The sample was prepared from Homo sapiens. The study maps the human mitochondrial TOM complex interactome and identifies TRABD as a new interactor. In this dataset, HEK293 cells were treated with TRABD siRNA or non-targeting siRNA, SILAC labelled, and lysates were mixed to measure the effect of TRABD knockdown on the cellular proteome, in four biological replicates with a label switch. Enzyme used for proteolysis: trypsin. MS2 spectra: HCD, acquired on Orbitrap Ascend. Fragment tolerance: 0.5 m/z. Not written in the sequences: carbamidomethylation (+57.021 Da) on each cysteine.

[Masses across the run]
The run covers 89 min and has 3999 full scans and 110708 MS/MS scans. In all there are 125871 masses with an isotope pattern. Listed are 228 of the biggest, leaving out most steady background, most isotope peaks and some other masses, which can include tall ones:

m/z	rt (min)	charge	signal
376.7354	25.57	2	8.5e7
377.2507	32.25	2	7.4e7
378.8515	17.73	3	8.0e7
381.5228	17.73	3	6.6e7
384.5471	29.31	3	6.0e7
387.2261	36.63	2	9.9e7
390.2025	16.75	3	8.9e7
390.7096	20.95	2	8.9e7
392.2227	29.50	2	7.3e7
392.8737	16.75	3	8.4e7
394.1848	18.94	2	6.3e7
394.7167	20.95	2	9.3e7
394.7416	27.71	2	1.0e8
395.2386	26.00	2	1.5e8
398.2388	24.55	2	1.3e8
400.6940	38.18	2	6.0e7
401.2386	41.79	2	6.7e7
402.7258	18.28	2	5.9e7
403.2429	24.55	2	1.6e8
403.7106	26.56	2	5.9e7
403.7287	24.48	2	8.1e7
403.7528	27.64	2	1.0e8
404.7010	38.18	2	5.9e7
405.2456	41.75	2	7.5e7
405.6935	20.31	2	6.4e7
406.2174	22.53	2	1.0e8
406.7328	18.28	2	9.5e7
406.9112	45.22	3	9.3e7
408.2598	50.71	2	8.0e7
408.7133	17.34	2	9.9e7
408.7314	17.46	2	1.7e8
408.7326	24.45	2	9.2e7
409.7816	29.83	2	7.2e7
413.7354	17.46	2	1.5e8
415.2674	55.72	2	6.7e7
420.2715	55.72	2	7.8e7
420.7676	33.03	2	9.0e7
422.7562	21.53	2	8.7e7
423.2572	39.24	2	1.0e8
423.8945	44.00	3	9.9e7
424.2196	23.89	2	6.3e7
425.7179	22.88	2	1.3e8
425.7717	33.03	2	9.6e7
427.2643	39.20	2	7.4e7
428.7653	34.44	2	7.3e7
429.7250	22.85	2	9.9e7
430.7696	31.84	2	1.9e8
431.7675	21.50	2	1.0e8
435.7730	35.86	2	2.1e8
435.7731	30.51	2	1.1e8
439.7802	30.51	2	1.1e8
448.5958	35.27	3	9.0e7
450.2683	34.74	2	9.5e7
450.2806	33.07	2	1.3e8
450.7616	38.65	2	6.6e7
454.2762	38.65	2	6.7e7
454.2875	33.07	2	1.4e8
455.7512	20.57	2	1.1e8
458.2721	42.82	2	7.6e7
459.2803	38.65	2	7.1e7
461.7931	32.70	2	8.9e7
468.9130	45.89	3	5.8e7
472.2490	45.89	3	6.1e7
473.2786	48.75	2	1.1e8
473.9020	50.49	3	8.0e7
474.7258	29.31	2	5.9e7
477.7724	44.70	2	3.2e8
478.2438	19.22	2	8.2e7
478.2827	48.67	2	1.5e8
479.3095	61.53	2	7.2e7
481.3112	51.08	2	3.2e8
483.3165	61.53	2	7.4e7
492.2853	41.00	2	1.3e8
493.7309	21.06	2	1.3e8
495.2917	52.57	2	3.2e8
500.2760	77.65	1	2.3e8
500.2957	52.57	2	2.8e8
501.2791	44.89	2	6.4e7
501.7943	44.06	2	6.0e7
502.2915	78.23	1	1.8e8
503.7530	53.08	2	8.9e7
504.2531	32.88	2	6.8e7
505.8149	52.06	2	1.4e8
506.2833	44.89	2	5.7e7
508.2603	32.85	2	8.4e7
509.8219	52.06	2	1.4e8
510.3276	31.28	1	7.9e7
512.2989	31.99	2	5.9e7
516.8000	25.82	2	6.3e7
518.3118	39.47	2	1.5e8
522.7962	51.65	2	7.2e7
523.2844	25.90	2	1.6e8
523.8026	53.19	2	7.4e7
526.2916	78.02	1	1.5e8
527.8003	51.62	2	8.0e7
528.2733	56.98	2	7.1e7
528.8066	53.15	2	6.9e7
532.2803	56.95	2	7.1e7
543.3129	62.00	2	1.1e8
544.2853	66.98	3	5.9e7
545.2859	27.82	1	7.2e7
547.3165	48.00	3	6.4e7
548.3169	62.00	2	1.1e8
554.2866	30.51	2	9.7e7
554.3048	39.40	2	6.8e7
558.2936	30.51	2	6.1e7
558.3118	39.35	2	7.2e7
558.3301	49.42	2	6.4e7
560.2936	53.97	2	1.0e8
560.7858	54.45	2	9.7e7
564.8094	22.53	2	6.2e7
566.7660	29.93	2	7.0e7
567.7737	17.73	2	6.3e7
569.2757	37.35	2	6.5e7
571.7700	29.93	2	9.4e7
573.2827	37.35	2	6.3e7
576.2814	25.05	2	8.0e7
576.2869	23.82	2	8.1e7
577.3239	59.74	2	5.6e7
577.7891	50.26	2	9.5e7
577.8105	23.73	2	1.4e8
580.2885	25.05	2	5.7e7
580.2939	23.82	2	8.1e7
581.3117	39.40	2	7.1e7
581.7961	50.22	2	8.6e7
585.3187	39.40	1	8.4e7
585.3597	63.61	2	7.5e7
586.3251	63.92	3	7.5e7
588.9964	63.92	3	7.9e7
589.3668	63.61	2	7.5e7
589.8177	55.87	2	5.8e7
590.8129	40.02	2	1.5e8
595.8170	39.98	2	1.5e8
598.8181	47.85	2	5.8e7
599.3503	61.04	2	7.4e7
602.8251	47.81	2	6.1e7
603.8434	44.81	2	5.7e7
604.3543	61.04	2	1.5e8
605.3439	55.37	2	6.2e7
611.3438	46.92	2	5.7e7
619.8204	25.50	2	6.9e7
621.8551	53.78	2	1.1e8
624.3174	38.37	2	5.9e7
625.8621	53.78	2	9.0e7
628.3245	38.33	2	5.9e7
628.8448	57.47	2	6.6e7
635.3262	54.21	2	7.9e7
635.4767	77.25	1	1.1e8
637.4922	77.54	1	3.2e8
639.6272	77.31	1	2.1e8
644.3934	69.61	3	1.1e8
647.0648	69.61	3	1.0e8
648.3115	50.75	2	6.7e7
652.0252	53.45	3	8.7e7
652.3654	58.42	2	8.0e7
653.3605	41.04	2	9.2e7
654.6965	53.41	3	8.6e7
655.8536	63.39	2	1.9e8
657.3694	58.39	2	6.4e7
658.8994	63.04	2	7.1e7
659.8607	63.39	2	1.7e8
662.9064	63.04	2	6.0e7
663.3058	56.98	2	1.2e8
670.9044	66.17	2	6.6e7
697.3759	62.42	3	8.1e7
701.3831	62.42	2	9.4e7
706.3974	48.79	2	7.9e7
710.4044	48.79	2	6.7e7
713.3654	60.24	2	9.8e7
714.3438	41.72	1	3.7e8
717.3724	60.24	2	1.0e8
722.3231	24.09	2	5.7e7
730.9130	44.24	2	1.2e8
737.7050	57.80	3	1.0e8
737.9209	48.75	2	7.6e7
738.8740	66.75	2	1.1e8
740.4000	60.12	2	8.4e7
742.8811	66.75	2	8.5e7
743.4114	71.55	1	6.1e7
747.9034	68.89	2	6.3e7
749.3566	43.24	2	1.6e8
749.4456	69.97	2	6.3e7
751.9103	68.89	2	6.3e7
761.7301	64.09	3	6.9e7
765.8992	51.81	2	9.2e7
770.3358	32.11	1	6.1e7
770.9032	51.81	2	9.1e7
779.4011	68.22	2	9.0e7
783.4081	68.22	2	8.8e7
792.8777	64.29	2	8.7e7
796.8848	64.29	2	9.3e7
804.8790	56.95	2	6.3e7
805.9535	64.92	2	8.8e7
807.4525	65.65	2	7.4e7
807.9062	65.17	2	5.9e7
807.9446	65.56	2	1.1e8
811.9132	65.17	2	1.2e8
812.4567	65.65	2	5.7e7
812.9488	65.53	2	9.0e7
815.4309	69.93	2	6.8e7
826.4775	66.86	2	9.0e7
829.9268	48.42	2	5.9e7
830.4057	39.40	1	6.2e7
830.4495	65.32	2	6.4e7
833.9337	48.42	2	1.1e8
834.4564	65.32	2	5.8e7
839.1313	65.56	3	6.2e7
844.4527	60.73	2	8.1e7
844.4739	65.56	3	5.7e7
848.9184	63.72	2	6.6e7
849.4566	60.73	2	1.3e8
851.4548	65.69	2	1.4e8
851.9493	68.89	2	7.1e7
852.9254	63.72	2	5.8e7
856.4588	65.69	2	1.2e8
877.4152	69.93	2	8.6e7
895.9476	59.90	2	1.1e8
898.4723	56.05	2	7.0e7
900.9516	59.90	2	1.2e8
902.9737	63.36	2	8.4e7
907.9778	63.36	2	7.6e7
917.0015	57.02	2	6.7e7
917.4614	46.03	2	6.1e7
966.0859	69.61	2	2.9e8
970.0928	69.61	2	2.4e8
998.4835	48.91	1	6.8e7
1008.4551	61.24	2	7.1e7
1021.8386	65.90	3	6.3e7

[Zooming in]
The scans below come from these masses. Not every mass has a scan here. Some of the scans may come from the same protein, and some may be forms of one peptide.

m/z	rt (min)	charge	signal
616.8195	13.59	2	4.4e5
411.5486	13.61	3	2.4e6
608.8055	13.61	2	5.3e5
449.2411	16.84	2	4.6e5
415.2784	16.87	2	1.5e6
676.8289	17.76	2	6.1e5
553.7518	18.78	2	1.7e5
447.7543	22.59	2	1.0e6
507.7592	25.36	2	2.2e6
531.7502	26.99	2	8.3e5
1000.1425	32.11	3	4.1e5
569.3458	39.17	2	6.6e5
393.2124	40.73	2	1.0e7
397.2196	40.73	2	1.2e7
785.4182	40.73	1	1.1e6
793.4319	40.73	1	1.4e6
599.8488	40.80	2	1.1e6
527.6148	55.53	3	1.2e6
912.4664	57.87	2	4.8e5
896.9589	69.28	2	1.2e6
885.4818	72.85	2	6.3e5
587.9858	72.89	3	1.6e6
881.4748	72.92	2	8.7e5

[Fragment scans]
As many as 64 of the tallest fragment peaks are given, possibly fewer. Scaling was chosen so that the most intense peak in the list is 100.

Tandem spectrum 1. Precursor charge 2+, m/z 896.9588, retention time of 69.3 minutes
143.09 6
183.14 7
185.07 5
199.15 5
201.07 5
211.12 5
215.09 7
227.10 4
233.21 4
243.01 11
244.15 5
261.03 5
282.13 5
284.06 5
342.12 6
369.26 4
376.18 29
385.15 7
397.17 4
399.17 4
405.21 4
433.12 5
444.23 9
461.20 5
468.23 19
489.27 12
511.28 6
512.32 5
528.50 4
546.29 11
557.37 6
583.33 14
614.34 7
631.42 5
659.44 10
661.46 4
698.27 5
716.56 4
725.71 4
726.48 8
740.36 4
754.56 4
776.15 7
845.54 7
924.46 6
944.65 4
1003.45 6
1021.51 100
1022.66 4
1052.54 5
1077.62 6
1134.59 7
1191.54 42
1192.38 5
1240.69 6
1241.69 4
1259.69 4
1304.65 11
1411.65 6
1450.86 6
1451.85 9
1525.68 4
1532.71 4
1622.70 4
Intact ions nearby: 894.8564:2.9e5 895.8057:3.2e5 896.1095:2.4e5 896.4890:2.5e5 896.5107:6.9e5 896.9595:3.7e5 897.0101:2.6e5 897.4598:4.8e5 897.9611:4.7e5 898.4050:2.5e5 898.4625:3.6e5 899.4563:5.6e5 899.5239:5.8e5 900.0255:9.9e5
Peak assignments:
ion	m/z
y1	185.07
a2	233.21
y2	282.13
b3	376.18
a4	461.20
y3	468.23
b4	489.27
y8 2+	511.28
y4	583.33
a6	631.42
b6	659.44
y5	698.27
b7-H2O	754.56
y7	924.46
y8-H2O	1003.45
y8	1021.51
y8 isotope	1022.66
b10-H2O	1077.62
y9	1134.59
y10	1191.54
y10 isotope	1192.38
y11	1304.65
y13	1532.71
Peptide call: IFDLIGLPPEDDWPR[+10.0083]
Confidence: very strong
From: Cyclin-dependent kinase 4 (CDK4, P11802)

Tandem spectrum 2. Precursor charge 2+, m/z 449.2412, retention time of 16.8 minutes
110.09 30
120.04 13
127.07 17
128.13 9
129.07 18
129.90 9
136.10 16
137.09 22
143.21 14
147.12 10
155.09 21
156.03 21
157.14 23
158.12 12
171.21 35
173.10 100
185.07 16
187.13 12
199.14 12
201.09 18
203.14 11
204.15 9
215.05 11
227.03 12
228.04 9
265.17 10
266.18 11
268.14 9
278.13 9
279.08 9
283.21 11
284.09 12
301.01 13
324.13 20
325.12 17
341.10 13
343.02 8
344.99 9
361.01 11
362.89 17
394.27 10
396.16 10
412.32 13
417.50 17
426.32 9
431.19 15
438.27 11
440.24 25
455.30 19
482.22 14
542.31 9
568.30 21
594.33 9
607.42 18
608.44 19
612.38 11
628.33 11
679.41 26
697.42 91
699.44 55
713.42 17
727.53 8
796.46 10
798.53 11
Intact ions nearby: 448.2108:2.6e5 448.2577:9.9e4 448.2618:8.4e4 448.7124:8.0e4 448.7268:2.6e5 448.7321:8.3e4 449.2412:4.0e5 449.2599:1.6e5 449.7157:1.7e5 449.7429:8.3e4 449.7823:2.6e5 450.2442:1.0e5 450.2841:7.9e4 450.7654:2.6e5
Peak assignments:
ion	m/z
y1-H2O	137.09
y1	155.09
a2	173.10
b2	201.09
y2-H2O	266.18
y2	284.09
y3-NH3	324.13
y3	341.10
precursor-H2O 2+	440.24
y4	455.30
y5	568.30
y6	697.42
y7	796.46
Peptide call: TVEINGEK[+8.0142]
Confidence: very strong
From: Ras-related protein Rab-35 (RAB35, Q15286) (or a close relative)

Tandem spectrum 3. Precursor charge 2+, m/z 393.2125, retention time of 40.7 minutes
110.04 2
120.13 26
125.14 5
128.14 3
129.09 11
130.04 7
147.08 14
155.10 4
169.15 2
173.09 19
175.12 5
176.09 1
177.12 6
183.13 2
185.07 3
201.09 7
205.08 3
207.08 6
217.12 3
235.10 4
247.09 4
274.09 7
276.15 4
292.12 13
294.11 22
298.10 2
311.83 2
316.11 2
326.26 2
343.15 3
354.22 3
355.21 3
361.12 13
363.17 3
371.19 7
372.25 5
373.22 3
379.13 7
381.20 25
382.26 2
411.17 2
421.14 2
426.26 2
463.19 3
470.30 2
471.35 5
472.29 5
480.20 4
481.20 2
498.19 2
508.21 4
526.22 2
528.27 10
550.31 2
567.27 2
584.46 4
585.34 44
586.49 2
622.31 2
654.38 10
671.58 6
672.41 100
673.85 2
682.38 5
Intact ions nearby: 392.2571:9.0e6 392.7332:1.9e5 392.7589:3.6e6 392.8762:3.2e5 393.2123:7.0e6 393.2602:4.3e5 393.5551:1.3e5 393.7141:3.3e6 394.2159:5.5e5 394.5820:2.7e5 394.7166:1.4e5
Peak assignments:
ion	m/z
immonium F	120.13
y1-H2O	129.09
y1	147.08
a2	173.09
b2	201.09
y2-H2O	276.15
y2	294.11
y3-H2O	363.17
y3	381.20
y3 isotope	382.26
y4	528.27
y5-H2O	567.27
y5	585.34
y5 isotope	586.49
y6-H2O	654.38
y6	672.41
Peptide call: LSGFSFK
Confidence: very strong
From: Myristoylated alanine-rich C-kinase substrate (MARCKS, P29966)

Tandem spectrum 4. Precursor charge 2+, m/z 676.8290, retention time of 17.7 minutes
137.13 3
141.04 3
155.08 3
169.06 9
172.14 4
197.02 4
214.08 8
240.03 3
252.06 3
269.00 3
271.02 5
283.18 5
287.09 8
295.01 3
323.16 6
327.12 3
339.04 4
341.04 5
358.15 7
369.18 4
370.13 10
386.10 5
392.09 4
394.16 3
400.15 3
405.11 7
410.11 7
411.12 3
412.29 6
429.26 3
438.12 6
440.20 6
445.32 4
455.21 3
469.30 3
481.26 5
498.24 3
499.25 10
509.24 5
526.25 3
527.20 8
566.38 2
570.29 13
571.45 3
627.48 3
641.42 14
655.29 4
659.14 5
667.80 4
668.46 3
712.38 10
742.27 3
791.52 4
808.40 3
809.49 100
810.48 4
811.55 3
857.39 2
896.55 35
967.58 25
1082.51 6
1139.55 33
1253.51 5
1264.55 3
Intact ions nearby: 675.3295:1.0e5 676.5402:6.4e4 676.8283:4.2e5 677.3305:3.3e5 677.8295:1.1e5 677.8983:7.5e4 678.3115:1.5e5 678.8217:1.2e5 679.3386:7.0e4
Peak assignments:
ion	m/z
y1-H2O	137.13
y1	155.08
b2-NH3	197.02
b2	214.08
b3	271.02
y3	283.18
a4	358.15
b4-NH3	369.18
y4	370.13
b4	386.10
a5	429.26
b5-NH3	440.20
y5-H2O	481.26
y5	499.25
b6-H2O	526.25
b6-NH3	527.20
y6	570.29
y6 isotope	571.45
y14 2+	627.48
y7 or b7	641.42
y8 or b8	712.38
y9-H2O	791.52
y9	809.49
y9 isotope	810.48
y10	896.55
y11	967.58
y12	1082.51
y13	1139.55
y14	1253.51
Peptide call: VNGDASPAAAESGAK[+8.0142]
Confidence: very strong
From: Myristoylated alanine-rich C-kinase substrate (MARCKS, P29966)

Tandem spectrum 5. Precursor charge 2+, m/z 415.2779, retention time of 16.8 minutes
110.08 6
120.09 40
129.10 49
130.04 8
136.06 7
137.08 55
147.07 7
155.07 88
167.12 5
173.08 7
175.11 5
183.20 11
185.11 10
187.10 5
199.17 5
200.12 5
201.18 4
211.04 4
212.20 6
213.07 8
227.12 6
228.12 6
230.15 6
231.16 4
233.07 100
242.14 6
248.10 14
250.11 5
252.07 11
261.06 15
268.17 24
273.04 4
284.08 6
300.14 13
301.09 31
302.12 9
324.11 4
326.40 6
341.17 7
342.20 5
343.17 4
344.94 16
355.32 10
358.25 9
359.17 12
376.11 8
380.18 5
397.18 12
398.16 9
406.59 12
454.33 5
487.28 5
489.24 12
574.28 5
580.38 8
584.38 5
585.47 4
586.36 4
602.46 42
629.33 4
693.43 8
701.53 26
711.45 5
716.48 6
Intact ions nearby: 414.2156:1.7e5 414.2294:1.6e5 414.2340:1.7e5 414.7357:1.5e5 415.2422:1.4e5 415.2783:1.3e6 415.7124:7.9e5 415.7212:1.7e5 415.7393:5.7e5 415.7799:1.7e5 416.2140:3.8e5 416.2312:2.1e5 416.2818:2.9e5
Peak assignments:
ion	m/z
y1-H2O	129.10
y1	147.07
a2	200.12
b2-NH3	211.04
b2	228.12
y2-H2O	230.15
y2	248.10
b3-NH3	324.11
b3	341.17
y3-H2O	358.25
y3-NH3	359.17
y3	376.11
precursor-H2O 2+	406.59
b4	454.33
y4	489.24
y5-H2O	584.38
y5	602.46
y6	701.53
Peptide call: KVLIQTK
Confidence: strong

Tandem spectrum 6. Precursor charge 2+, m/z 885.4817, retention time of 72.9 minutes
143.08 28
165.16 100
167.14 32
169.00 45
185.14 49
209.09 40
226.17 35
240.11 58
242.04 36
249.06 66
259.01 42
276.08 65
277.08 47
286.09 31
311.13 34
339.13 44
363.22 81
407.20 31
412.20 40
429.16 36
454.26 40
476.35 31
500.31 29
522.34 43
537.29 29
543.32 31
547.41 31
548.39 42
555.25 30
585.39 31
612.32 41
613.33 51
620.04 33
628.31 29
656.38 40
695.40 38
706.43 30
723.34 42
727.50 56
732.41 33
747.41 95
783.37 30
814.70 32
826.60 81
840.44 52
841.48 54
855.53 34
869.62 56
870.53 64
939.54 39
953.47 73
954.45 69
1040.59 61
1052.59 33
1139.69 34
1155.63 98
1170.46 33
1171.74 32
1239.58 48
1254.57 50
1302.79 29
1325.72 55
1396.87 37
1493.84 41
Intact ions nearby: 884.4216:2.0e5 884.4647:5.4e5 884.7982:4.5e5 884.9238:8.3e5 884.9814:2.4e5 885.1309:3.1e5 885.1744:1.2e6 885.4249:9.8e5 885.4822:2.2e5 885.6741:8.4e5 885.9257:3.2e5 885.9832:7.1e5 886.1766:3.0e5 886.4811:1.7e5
Peak assignments:
ion	m/z
a2	249.06
y4	412.20
y5	543.32
y12 2+	628.31
y6	656.38
y7	727.50
y15 2+	747.41
y8	826.60
y9	939.54
y10	1040.59
y11	1155.63
y12	1254.57
y13	1325.72
y14	1396.87
y15	1493.84
Peptide call: LYPAAVDTIVAIMAEGK[+8.0142]
Confidence: very strong
From: Malignant T-cell-amplified sequence 1 (MCTS1, Q9ULC4)

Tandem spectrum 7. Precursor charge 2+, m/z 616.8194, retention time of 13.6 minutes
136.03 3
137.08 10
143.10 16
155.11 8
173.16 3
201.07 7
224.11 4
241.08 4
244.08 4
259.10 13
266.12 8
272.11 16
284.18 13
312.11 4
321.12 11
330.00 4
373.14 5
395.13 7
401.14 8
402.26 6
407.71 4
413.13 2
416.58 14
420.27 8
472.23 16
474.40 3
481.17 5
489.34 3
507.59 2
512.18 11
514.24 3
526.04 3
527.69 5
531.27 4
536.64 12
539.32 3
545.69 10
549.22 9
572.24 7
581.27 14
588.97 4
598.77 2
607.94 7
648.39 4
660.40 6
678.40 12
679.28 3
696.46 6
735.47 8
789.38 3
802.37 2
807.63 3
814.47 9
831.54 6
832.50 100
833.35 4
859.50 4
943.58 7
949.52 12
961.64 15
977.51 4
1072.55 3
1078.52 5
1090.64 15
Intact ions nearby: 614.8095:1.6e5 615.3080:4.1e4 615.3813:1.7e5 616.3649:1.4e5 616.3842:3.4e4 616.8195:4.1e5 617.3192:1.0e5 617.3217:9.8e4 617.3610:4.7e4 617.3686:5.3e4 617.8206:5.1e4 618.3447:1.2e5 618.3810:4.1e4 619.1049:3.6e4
Peak assignments:
ion	m/z
y1-H2O	137.08
b2	143.10
y1	155.11
a3	244.08
y2-H2O	266.12
b3	272.11
y2	284.18
a4	373.14
y3-H2O	395.13
b4	401.14
y3	413.13
y8-H2O 2+	472.23
y4	512.18
y9 2+	545.69
y10 2+	581.27
precursor-H2O 2+	607.94
y5	648.39
y6	735.47
b8-H2O	802.37
y7-H2O	814.47
y7	832.50
y7 isotope	833.35
y8-H2O	943.58
b9	949.52
y8	961.64
y9-H2O	1072.55
b10	1078.52
y9	1090.64
Peptide call: AAEEPSK[+8.0142]VEEK[+8.0142]
Confidence: very strong
From: Myristoylated alanine-rich C-kinase substrate (MARCKS, P29966)

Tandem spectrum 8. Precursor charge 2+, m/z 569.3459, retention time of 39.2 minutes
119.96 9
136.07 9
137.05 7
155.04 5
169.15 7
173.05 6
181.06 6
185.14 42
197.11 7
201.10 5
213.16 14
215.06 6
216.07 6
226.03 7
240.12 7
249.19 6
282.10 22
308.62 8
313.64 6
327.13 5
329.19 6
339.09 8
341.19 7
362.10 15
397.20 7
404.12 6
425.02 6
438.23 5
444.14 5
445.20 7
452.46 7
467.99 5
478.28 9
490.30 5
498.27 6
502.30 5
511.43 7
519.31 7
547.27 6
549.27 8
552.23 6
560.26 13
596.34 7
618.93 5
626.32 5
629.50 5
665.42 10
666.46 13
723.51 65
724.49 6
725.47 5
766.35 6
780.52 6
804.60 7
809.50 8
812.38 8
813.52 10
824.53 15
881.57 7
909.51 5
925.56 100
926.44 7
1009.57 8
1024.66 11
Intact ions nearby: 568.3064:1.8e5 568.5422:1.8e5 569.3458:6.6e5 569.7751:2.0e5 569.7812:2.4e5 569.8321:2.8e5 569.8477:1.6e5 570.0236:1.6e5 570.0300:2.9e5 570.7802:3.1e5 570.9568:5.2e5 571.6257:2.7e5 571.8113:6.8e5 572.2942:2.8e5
Peak assignments:
ion	m/z
y1	185.14
b2	213.16
y6 2+	362.10
y4	498.27
precursor-H2O 2+	560.26
y5	626.32
y6	723.51
y7	824.53
y8	925.56
y8 isotope	926.44
y9	1024.66
Peptide call: IVTTPQTVLR[+10.0083]
Confidence: very strong
From: Large ribosomal subunit protein bL21m (MRPL21, Q7Z2W9)

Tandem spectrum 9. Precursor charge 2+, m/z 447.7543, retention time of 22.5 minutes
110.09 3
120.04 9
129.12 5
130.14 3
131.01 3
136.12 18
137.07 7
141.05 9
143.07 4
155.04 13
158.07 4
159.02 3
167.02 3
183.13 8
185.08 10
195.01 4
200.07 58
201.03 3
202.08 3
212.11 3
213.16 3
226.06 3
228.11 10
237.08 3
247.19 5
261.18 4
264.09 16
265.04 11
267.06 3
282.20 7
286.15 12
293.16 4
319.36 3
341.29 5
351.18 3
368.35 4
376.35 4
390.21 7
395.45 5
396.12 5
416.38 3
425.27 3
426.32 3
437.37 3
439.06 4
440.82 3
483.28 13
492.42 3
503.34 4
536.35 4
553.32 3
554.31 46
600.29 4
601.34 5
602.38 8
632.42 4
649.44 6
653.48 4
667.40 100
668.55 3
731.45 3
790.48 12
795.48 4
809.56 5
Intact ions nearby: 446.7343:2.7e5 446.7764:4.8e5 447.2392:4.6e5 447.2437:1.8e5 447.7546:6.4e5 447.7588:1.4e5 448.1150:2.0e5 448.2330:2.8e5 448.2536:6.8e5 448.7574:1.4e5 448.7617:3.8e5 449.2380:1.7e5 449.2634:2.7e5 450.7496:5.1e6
Peak assignments:
ion	m/z
y1	185.08
a2	200.07
b2	228.11
y2-H2O	264.09
y2	282.20
b3	341.29
y4	483.28
y5-H2O	536.35
y5	554.31
y6-H2O	649.44
y6	667.40
y6 isotope	668.55
Peptide call: NILASNPR[+10.0083]
Confidence: very strong
From: Histone chaperone ASF1B (ASF1B, Q9NVP2) (or a close relative)

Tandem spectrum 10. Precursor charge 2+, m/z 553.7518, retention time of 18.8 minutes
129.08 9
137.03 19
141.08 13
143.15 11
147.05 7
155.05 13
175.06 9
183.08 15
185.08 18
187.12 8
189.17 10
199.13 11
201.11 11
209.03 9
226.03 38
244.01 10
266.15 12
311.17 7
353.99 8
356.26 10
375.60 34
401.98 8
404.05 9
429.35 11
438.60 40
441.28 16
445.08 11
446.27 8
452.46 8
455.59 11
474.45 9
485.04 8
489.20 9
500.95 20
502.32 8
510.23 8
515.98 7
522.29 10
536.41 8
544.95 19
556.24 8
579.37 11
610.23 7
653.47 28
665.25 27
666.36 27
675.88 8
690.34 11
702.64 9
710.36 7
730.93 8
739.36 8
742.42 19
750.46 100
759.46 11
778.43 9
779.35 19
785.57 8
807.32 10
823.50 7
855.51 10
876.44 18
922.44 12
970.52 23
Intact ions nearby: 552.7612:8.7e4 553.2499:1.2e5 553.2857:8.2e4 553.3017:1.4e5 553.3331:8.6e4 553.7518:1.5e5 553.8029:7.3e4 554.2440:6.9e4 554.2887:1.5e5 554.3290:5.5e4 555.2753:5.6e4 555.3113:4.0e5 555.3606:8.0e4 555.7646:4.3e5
Peak assignments:
ion	m/z
y1 or b2	185.08
y3	429.35
precursor-H2O 2+	544.95
y6	759.46
b7	807.32
y7 or b8	922.44
Peptide call: LAYNESEDR[+10.0083]
Confidence: moderate
From: Calcium/calmodulin-dependent protein kinase kinase 1 (CAMKK1, Q8N5S9), if the peptide is right

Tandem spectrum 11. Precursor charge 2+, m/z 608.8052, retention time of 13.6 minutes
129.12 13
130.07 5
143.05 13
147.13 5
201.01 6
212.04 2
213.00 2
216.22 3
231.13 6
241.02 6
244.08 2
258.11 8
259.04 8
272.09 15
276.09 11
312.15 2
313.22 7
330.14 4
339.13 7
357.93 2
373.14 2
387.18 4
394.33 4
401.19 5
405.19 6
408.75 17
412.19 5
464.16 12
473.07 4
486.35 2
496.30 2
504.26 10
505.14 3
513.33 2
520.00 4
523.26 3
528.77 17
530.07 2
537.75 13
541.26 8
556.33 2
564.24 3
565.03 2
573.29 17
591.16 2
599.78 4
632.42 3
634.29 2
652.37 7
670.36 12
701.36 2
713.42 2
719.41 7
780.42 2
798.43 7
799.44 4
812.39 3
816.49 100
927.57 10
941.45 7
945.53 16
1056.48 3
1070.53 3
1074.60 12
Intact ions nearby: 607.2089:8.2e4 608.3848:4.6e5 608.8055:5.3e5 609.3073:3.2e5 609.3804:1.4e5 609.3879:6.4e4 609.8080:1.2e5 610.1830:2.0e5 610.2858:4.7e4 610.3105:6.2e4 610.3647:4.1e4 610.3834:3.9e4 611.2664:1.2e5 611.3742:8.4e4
Compared with scan 7, the neutral mass is about 16.03 Da lighter. Shared peaks include scan 7's b2, b3 and b4. Shifted by that mass: that scan's y5 to 632.42, y6 to 719.41, y7 to 816.49, y8 to 945.53, y9 to 1074.60.
Peak assignments:
ion	m/z
y1-H2O	129.12
b2	143.05
y1	147.13
a3	244.08
y2-H2O	258.11
y2-NH3	259.04
b3	272.09
y2	276.09
a4	373.14
y3-H2O	387.18
b4	401.19
y3	405.19
y7 2+	408.75
y8-H2O 2+	464.16
y4-H2O	486.35
y4	504.26
y4 isotope	505.14
y9-H2O 2+	528.77
y9 2+	537.75
y10 2+	573.29
precursor-H2O 2+	599.78
y5	632.42
y6-H2O	701.36
b7	713.42
y6	719.41
y7-H2O	798.43
b8	812.39
y7	816.49
y8-H2O	927.57
b9	941.45
y8	945.53
y9-H2O	1056.48
b10	1070.53
y9	1074.60
Peptide call: AAEEPSKVEEK
Confidence: very strong
From: Myristoylated alanine-rich C-kinase substrate (MARCKS, P29966)

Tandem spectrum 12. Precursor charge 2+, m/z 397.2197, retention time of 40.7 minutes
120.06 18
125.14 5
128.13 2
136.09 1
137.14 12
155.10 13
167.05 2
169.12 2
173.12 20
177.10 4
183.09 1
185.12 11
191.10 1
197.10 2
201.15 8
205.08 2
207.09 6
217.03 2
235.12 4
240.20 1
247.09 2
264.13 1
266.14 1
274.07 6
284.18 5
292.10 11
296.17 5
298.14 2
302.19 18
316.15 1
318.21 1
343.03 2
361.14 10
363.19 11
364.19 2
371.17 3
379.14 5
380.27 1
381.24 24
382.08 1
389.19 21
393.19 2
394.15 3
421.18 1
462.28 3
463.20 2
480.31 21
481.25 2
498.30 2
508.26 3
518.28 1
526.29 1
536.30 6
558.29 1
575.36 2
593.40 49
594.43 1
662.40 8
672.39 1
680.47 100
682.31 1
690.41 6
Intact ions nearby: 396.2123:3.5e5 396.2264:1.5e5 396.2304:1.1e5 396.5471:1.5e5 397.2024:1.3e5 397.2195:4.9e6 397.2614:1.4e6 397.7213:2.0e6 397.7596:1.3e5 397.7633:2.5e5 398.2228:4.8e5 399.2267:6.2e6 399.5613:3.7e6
Relative to scan 3, the neutral mass is about 8.01 Da heavier. Recurring here: scan 3's b2. Moved by the same mass: scan 3's y1 to 155.10, y2 to 302.19, y3 to 389.19, y4 to 536.30, y5 to 593.40.
Peak assignments:
ion	m/z
immonium F	120.06
y1-H2O	137.14
y1	155.10
a2	173.12
b2	201.15
y2-H2O	284.18
y2	302.19
y3-H2O	371.17
y3	389.19
y4	536.30
y5	593.40
y5 isotope	594.43
y6-H2O	662.40
y6	680.47
Peptide call: LSGFSFK[+8.0142]
Confidence: very strong
From: Myristoylated alanine-rich C-kinase substrate (MARCKS, P29966)

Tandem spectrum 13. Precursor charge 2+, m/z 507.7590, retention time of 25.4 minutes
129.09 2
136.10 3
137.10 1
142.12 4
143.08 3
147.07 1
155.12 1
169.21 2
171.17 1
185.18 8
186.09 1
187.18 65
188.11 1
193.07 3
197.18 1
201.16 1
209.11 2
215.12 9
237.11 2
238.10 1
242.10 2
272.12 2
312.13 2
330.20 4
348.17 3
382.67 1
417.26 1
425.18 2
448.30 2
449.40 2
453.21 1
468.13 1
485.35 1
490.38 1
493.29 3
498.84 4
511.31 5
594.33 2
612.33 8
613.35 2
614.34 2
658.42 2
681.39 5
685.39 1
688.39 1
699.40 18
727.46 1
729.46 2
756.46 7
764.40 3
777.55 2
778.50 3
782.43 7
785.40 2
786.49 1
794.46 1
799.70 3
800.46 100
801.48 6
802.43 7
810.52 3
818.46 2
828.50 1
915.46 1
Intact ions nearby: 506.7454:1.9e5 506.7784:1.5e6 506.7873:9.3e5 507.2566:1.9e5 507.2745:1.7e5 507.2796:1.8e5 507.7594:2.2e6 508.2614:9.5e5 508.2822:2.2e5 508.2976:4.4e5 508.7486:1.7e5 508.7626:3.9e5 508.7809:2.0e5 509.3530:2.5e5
Peak assignments:
ion	m/z
immonium Y	136.10
y1	185.18
a2	187.18
b2	215.12
y2-H2O	330.20
y2	348.17
y3-H2O	493.29
precursor-H2O 2+	498.84
y3	511.31
y4	612.33
y4 isotope	613.35
y5-H2O	681.39
y5	699.40
y6-H2O	782.43
y6	800.46
y6 isotope	801.48
a7	802.43
Peptide call: TITSTYYR[+10.0083]
Confidence: very strong
From: Ras-related protein Rab-35 (RAB35, Q15286)

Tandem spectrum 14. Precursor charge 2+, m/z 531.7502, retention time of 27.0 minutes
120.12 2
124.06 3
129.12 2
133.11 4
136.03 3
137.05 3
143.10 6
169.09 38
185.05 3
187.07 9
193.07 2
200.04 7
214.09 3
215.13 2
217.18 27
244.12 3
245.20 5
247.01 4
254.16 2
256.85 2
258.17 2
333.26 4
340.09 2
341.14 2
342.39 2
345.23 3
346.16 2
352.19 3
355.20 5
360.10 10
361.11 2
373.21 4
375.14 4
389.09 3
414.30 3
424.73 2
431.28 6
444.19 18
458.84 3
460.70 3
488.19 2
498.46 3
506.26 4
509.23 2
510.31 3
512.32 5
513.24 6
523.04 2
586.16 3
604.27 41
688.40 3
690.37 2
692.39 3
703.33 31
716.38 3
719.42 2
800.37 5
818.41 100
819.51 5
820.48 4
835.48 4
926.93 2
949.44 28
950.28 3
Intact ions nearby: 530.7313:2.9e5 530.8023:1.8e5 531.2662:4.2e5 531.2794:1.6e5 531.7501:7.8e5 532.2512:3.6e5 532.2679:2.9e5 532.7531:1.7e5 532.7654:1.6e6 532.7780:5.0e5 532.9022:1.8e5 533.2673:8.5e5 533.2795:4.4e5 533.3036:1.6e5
Peak assignments:
ion	m/z
y1	185.05
a2	217.18
b2	245.20
y2-H2O	254.16
y3-H2O	355.20
b3	360.10
b3 isotope	361.11
y3	373.21
a4	431.28
y4	444.19
y5	604.27
b6	690.37
y6	703.33
y7-H2O	800.37
y7	818.41
y7 isotope	819.51
y8	949.44
y8 isotope	950.28
Peptide call: LMDVCATSR[+10.0083]
Confidence: very strong
From: Cyclin-dependent kinase 4 (CDK4, P11802)

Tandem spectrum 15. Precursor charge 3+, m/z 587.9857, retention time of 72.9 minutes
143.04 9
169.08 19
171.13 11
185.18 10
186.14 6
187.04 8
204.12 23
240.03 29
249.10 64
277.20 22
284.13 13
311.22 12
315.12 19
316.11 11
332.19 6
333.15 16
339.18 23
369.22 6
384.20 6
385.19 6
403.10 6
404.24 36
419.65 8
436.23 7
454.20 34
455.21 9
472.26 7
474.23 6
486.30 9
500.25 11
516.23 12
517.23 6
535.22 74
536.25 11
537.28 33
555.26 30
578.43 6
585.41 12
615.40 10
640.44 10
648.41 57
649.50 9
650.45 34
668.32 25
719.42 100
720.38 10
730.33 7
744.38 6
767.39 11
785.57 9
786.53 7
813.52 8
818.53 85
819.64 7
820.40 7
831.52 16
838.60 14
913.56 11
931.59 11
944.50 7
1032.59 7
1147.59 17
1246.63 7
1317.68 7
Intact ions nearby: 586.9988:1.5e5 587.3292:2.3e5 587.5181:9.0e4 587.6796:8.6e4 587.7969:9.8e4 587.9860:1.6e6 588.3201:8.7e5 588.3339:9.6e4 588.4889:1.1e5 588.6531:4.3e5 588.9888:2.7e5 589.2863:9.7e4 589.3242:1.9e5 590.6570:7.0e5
Relative to scan 6, the neutral mass is about 8.01 Da lighter. Shifted by that mass: scan 6's y4 to 404.24, y5 to 535.22, y6 to 648.41, y7 to 719.42, y8 to 818.53.
Peak assignments:
ion	m/z
y2-NH3	187.04
y2	204.12
a2	249.10
b2	277.20
y3-H2O	315.12
y3	333.15
y4	404.24
b5	516.23
y5	535.22
y5 isotope	536.25
b6	615.40
y6	648.41
y6 isotope	649.50
y13-H2O 2+	650.45
y7	719.42
y7 isotope	720.38
b7	730.33
b8-H2O	813.52
y8	818.53
y8 isotope	819.64
b8	831.52
y9-H2O	913.56
y9	931.59
b9	944.50
y10	1032.59
y11	1147.59
y12	1246.63
y13	1317.68
Peptide call: LYPAAVDTIVAIMAEGK
Confidence: very strong
From: Malignant T-cell-amplified sequence 1 (MCTS1, Q9ULC4)

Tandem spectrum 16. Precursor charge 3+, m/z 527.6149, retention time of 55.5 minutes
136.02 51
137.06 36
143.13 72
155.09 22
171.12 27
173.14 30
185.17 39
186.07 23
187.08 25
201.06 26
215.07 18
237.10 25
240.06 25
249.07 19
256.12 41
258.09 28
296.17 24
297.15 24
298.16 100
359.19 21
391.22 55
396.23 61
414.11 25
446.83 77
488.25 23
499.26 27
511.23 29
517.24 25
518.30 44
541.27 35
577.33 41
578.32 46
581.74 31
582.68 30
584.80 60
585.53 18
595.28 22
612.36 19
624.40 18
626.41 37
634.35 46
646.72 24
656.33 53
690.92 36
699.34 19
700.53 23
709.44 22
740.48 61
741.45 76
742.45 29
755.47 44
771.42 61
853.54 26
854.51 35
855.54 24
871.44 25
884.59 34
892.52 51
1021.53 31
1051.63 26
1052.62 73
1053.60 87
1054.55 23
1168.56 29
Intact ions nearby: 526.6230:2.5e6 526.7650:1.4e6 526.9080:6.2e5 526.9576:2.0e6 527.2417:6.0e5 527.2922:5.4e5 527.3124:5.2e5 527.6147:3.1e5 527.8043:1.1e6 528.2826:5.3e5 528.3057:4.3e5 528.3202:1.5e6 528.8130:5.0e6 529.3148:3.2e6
Peak assignments:
ion	m/z
a2	173.14
y1	185.17
b2	201.06
b3-H2O	296.17
y2	298.16
b7 2+	414.11
y7 2+	446.83
y8 2+	511.23
y4	541.27
y9 2+ or b10 2+	584.80
y10 2+	634.35
y5	656.33
y11 2+	690.92
b12 2+	699.34
y12 2+	741.45
y6	755.47
y7	892.52
y8	1021.53
y9 or b10	1168.56
Peptide call: VTLVFEHVDQDLR[+10.0083]
Confidence: very strong
From: Cyclin-dependent kinase 4 (CDK4, P11802)

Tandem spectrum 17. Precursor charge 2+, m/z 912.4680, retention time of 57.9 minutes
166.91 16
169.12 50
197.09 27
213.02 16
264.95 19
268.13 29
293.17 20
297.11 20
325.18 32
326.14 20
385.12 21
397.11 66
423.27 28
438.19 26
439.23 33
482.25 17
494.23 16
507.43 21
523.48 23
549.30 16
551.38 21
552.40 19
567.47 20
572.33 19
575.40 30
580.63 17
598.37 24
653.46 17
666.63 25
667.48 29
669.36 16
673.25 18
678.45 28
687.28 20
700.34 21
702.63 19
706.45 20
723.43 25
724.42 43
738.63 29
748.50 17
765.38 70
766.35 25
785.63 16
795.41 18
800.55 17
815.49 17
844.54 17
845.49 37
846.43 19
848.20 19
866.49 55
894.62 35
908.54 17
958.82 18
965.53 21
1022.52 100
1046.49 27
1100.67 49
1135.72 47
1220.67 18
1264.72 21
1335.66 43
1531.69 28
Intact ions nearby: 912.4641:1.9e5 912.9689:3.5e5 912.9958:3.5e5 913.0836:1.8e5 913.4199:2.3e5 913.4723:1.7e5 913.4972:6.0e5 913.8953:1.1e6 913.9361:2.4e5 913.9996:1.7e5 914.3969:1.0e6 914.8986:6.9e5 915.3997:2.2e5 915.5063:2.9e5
Peak assignments:
ion	m/z
b2	293.17
y5	575.40
y6	738.63
y8	866.49
y9	965.53
y10	1022.52
y11	1135.72
y12	1264.72
y13	1335.66
y15	1531.69
Peptide call: YEPVAEIGVGAYGTVYK[+8.0142]
Confidence: very strong
From: Cyclin-dependent kinase 4 (CDK4, P11802)

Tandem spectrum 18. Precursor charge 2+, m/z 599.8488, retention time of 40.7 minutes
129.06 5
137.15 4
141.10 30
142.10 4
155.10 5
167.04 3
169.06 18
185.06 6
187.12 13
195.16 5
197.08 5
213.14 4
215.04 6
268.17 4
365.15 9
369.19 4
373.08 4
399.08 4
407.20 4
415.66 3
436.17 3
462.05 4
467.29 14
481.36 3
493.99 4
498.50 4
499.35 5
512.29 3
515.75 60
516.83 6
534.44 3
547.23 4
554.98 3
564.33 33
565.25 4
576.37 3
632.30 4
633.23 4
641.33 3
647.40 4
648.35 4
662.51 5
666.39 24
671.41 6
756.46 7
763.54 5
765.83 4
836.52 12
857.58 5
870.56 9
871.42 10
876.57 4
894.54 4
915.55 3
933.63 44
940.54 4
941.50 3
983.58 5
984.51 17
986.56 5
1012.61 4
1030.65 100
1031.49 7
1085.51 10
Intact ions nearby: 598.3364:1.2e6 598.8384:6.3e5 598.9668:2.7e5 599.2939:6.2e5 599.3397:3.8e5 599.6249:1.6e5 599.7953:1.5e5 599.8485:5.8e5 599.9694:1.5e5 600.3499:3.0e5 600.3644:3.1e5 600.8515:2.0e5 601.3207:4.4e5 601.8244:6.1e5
Peak assignments:
ion	m/z
y1-H2O	137.15
a2	141.10
y1	155.10
b2	169.06
y2	268.17
y3	369.19
y9 2+	467.29
y4-NH3	481.36
y10 2+	515.75
y11 2+	564.33
y6-H2O	648.35
y6	666.39
y8	836.52
y9-H2O	915.55
y9	933.63
y10-H2O	1012.61
y10	1030.65
y10 isotope	1031.49
Peptide call: APPPGLPAETIK[+8.0142]
Confidence: very strong
From: Cyclin-dependent kinase 4 (CDK4, P11802)

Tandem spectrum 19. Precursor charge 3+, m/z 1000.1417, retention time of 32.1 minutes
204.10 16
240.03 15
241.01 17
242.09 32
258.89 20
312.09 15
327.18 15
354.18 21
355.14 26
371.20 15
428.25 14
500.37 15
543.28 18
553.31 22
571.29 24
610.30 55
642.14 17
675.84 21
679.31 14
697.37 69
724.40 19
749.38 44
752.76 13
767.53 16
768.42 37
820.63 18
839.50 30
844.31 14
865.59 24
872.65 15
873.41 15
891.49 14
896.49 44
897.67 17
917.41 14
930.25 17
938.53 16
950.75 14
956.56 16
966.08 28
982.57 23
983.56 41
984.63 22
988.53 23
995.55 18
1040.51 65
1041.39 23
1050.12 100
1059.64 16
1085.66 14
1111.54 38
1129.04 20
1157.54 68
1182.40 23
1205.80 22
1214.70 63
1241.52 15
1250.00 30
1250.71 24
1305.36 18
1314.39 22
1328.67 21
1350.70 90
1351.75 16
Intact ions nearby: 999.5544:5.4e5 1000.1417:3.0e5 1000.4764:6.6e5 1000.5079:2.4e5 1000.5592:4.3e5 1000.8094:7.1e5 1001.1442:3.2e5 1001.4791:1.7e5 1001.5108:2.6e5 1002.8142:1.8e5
Peak assignments:
ion	m/z
b2-H2O	241.01
b3-H2O	354.18
y3	355.14
b4	500.37
a5	543.28
b5-H2O	553.31
b5	571.29
y6	610.30
y16 2+	675.84
y7	697.37
b7-H2O or y24 3+	724.40
y8	768.42
y9	839.50
y10	896.49
y10 isotope	897.67
y21 2+	966.08
y11	983.56
y11 isotope	984.63
y12	1040.51
y12 isotope	1041.39
y23 2+	1050.12
y24 2+	1085.66
y13	1111.54
y25 2+	1129.04
y26 2+	1157.54
y27 2+	1214.70
y28 2+	1250.00
y29 2+	1314.39
y16	1350.70
y16 isotope	1351.75
Peptide call: EELQANGSAPAADK[+8.0142]EEPAAAGSGAASPSAAEK[+8.0142]
Confidence: very strong
From: Myristoylated alanine-rich C-kinase substrate (MARCKS, P29966)

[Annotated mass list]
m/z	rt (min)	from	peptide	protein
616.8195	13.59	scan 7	AAEEPSK[+8.0142]VEEK[+8.0142]	MARCKS
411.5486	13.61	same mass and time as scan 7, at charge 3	AAEEPSK[+8.0142]VEEK[+8.0142]	MARCKS
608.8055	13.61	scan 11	AAEEPSKVEEK	MARCKS
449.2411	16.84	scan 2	TVEINGEK[+8.0142]	RAB35 (or a close relative)
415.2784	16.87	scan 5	KVLIQTK	-
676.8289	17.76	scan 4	VNGDASPAAAESGAK[+8.0142]	MARCKS
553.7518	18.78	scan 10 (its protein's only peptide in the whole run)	LAYNESEDR[+10.0083] (uncertain)	CAMKK1, if the peptide is right (rests on one peptide)
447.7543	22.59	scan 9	NILASNPR[+10.0083]	ASF1B (or a close relative)
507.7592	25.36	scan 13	TITSTYYR[+10.0083]	RAB35
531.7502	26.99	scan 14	LMDVCATSR[+10.0083]	CDK4
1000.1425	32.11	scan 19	EELQANGSAPAADK[+8.0142]EEPAAAGSGAASPSAAEK[+8.0142]	MARCKS
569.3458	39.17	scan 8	IVTTPQTVLR[+10.0083]	MRPL21
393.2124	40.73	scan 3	LSGFSFK	MARCKS
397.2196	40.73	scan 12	LSGFSFK[+8.0142]	MARCKS
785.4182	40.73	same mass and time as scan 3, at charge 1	LSGFSFK	MARCKS
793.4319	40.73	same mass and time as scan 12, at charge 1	LSGFSFK[+8.0142]	MARCKS
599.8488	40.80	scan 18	APPPGLPAETIK[+8.0142]	CDK4
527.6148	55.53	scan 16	VTLVFEHVDQDLR[+10.0083]	CDK4
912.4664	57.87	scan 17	YEPVAEIGVGAYGTVYK[+8.0142]	CDK4
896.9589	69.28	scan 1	IFDLIGLPPEDDWPR[+10.0083]	CDK4
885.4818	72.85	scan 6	LYPAAVDTIVAIMAEGK[+8.0142]	MCTS1
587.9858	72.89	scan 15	LYPAAVDTIVAIMAEGK	MCTS1
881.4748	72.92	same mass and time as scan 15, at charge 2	LYPAAVDTIVAIMAEGK	MCTS1

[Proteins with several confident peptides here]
- Scans 1, 14, 16, 17 and 18: 5 peptides of Cyclin-dependent kinase 4 (CDK4, P11802). These scans cover residues 6-22, 74-82, 89-101, 107-118 and 226-240 of its 303 residues.
- Scans 2 and 13: 2 peptides of Ras-related protein Rab-35 (RAB35, Q15286). These scans cover residues 49-56 and 72-79 of its 201 residues. 1 of the peptides could also come from a close relative.
- Scans 3, 4, 7, 11, 12 and 19: 4 peptides of Myristoylated alanine-rich C-kinase substrate (MARCKS, P29966). These scans cover residues 41-87, 166-172 and 257-267 of its 332 residues.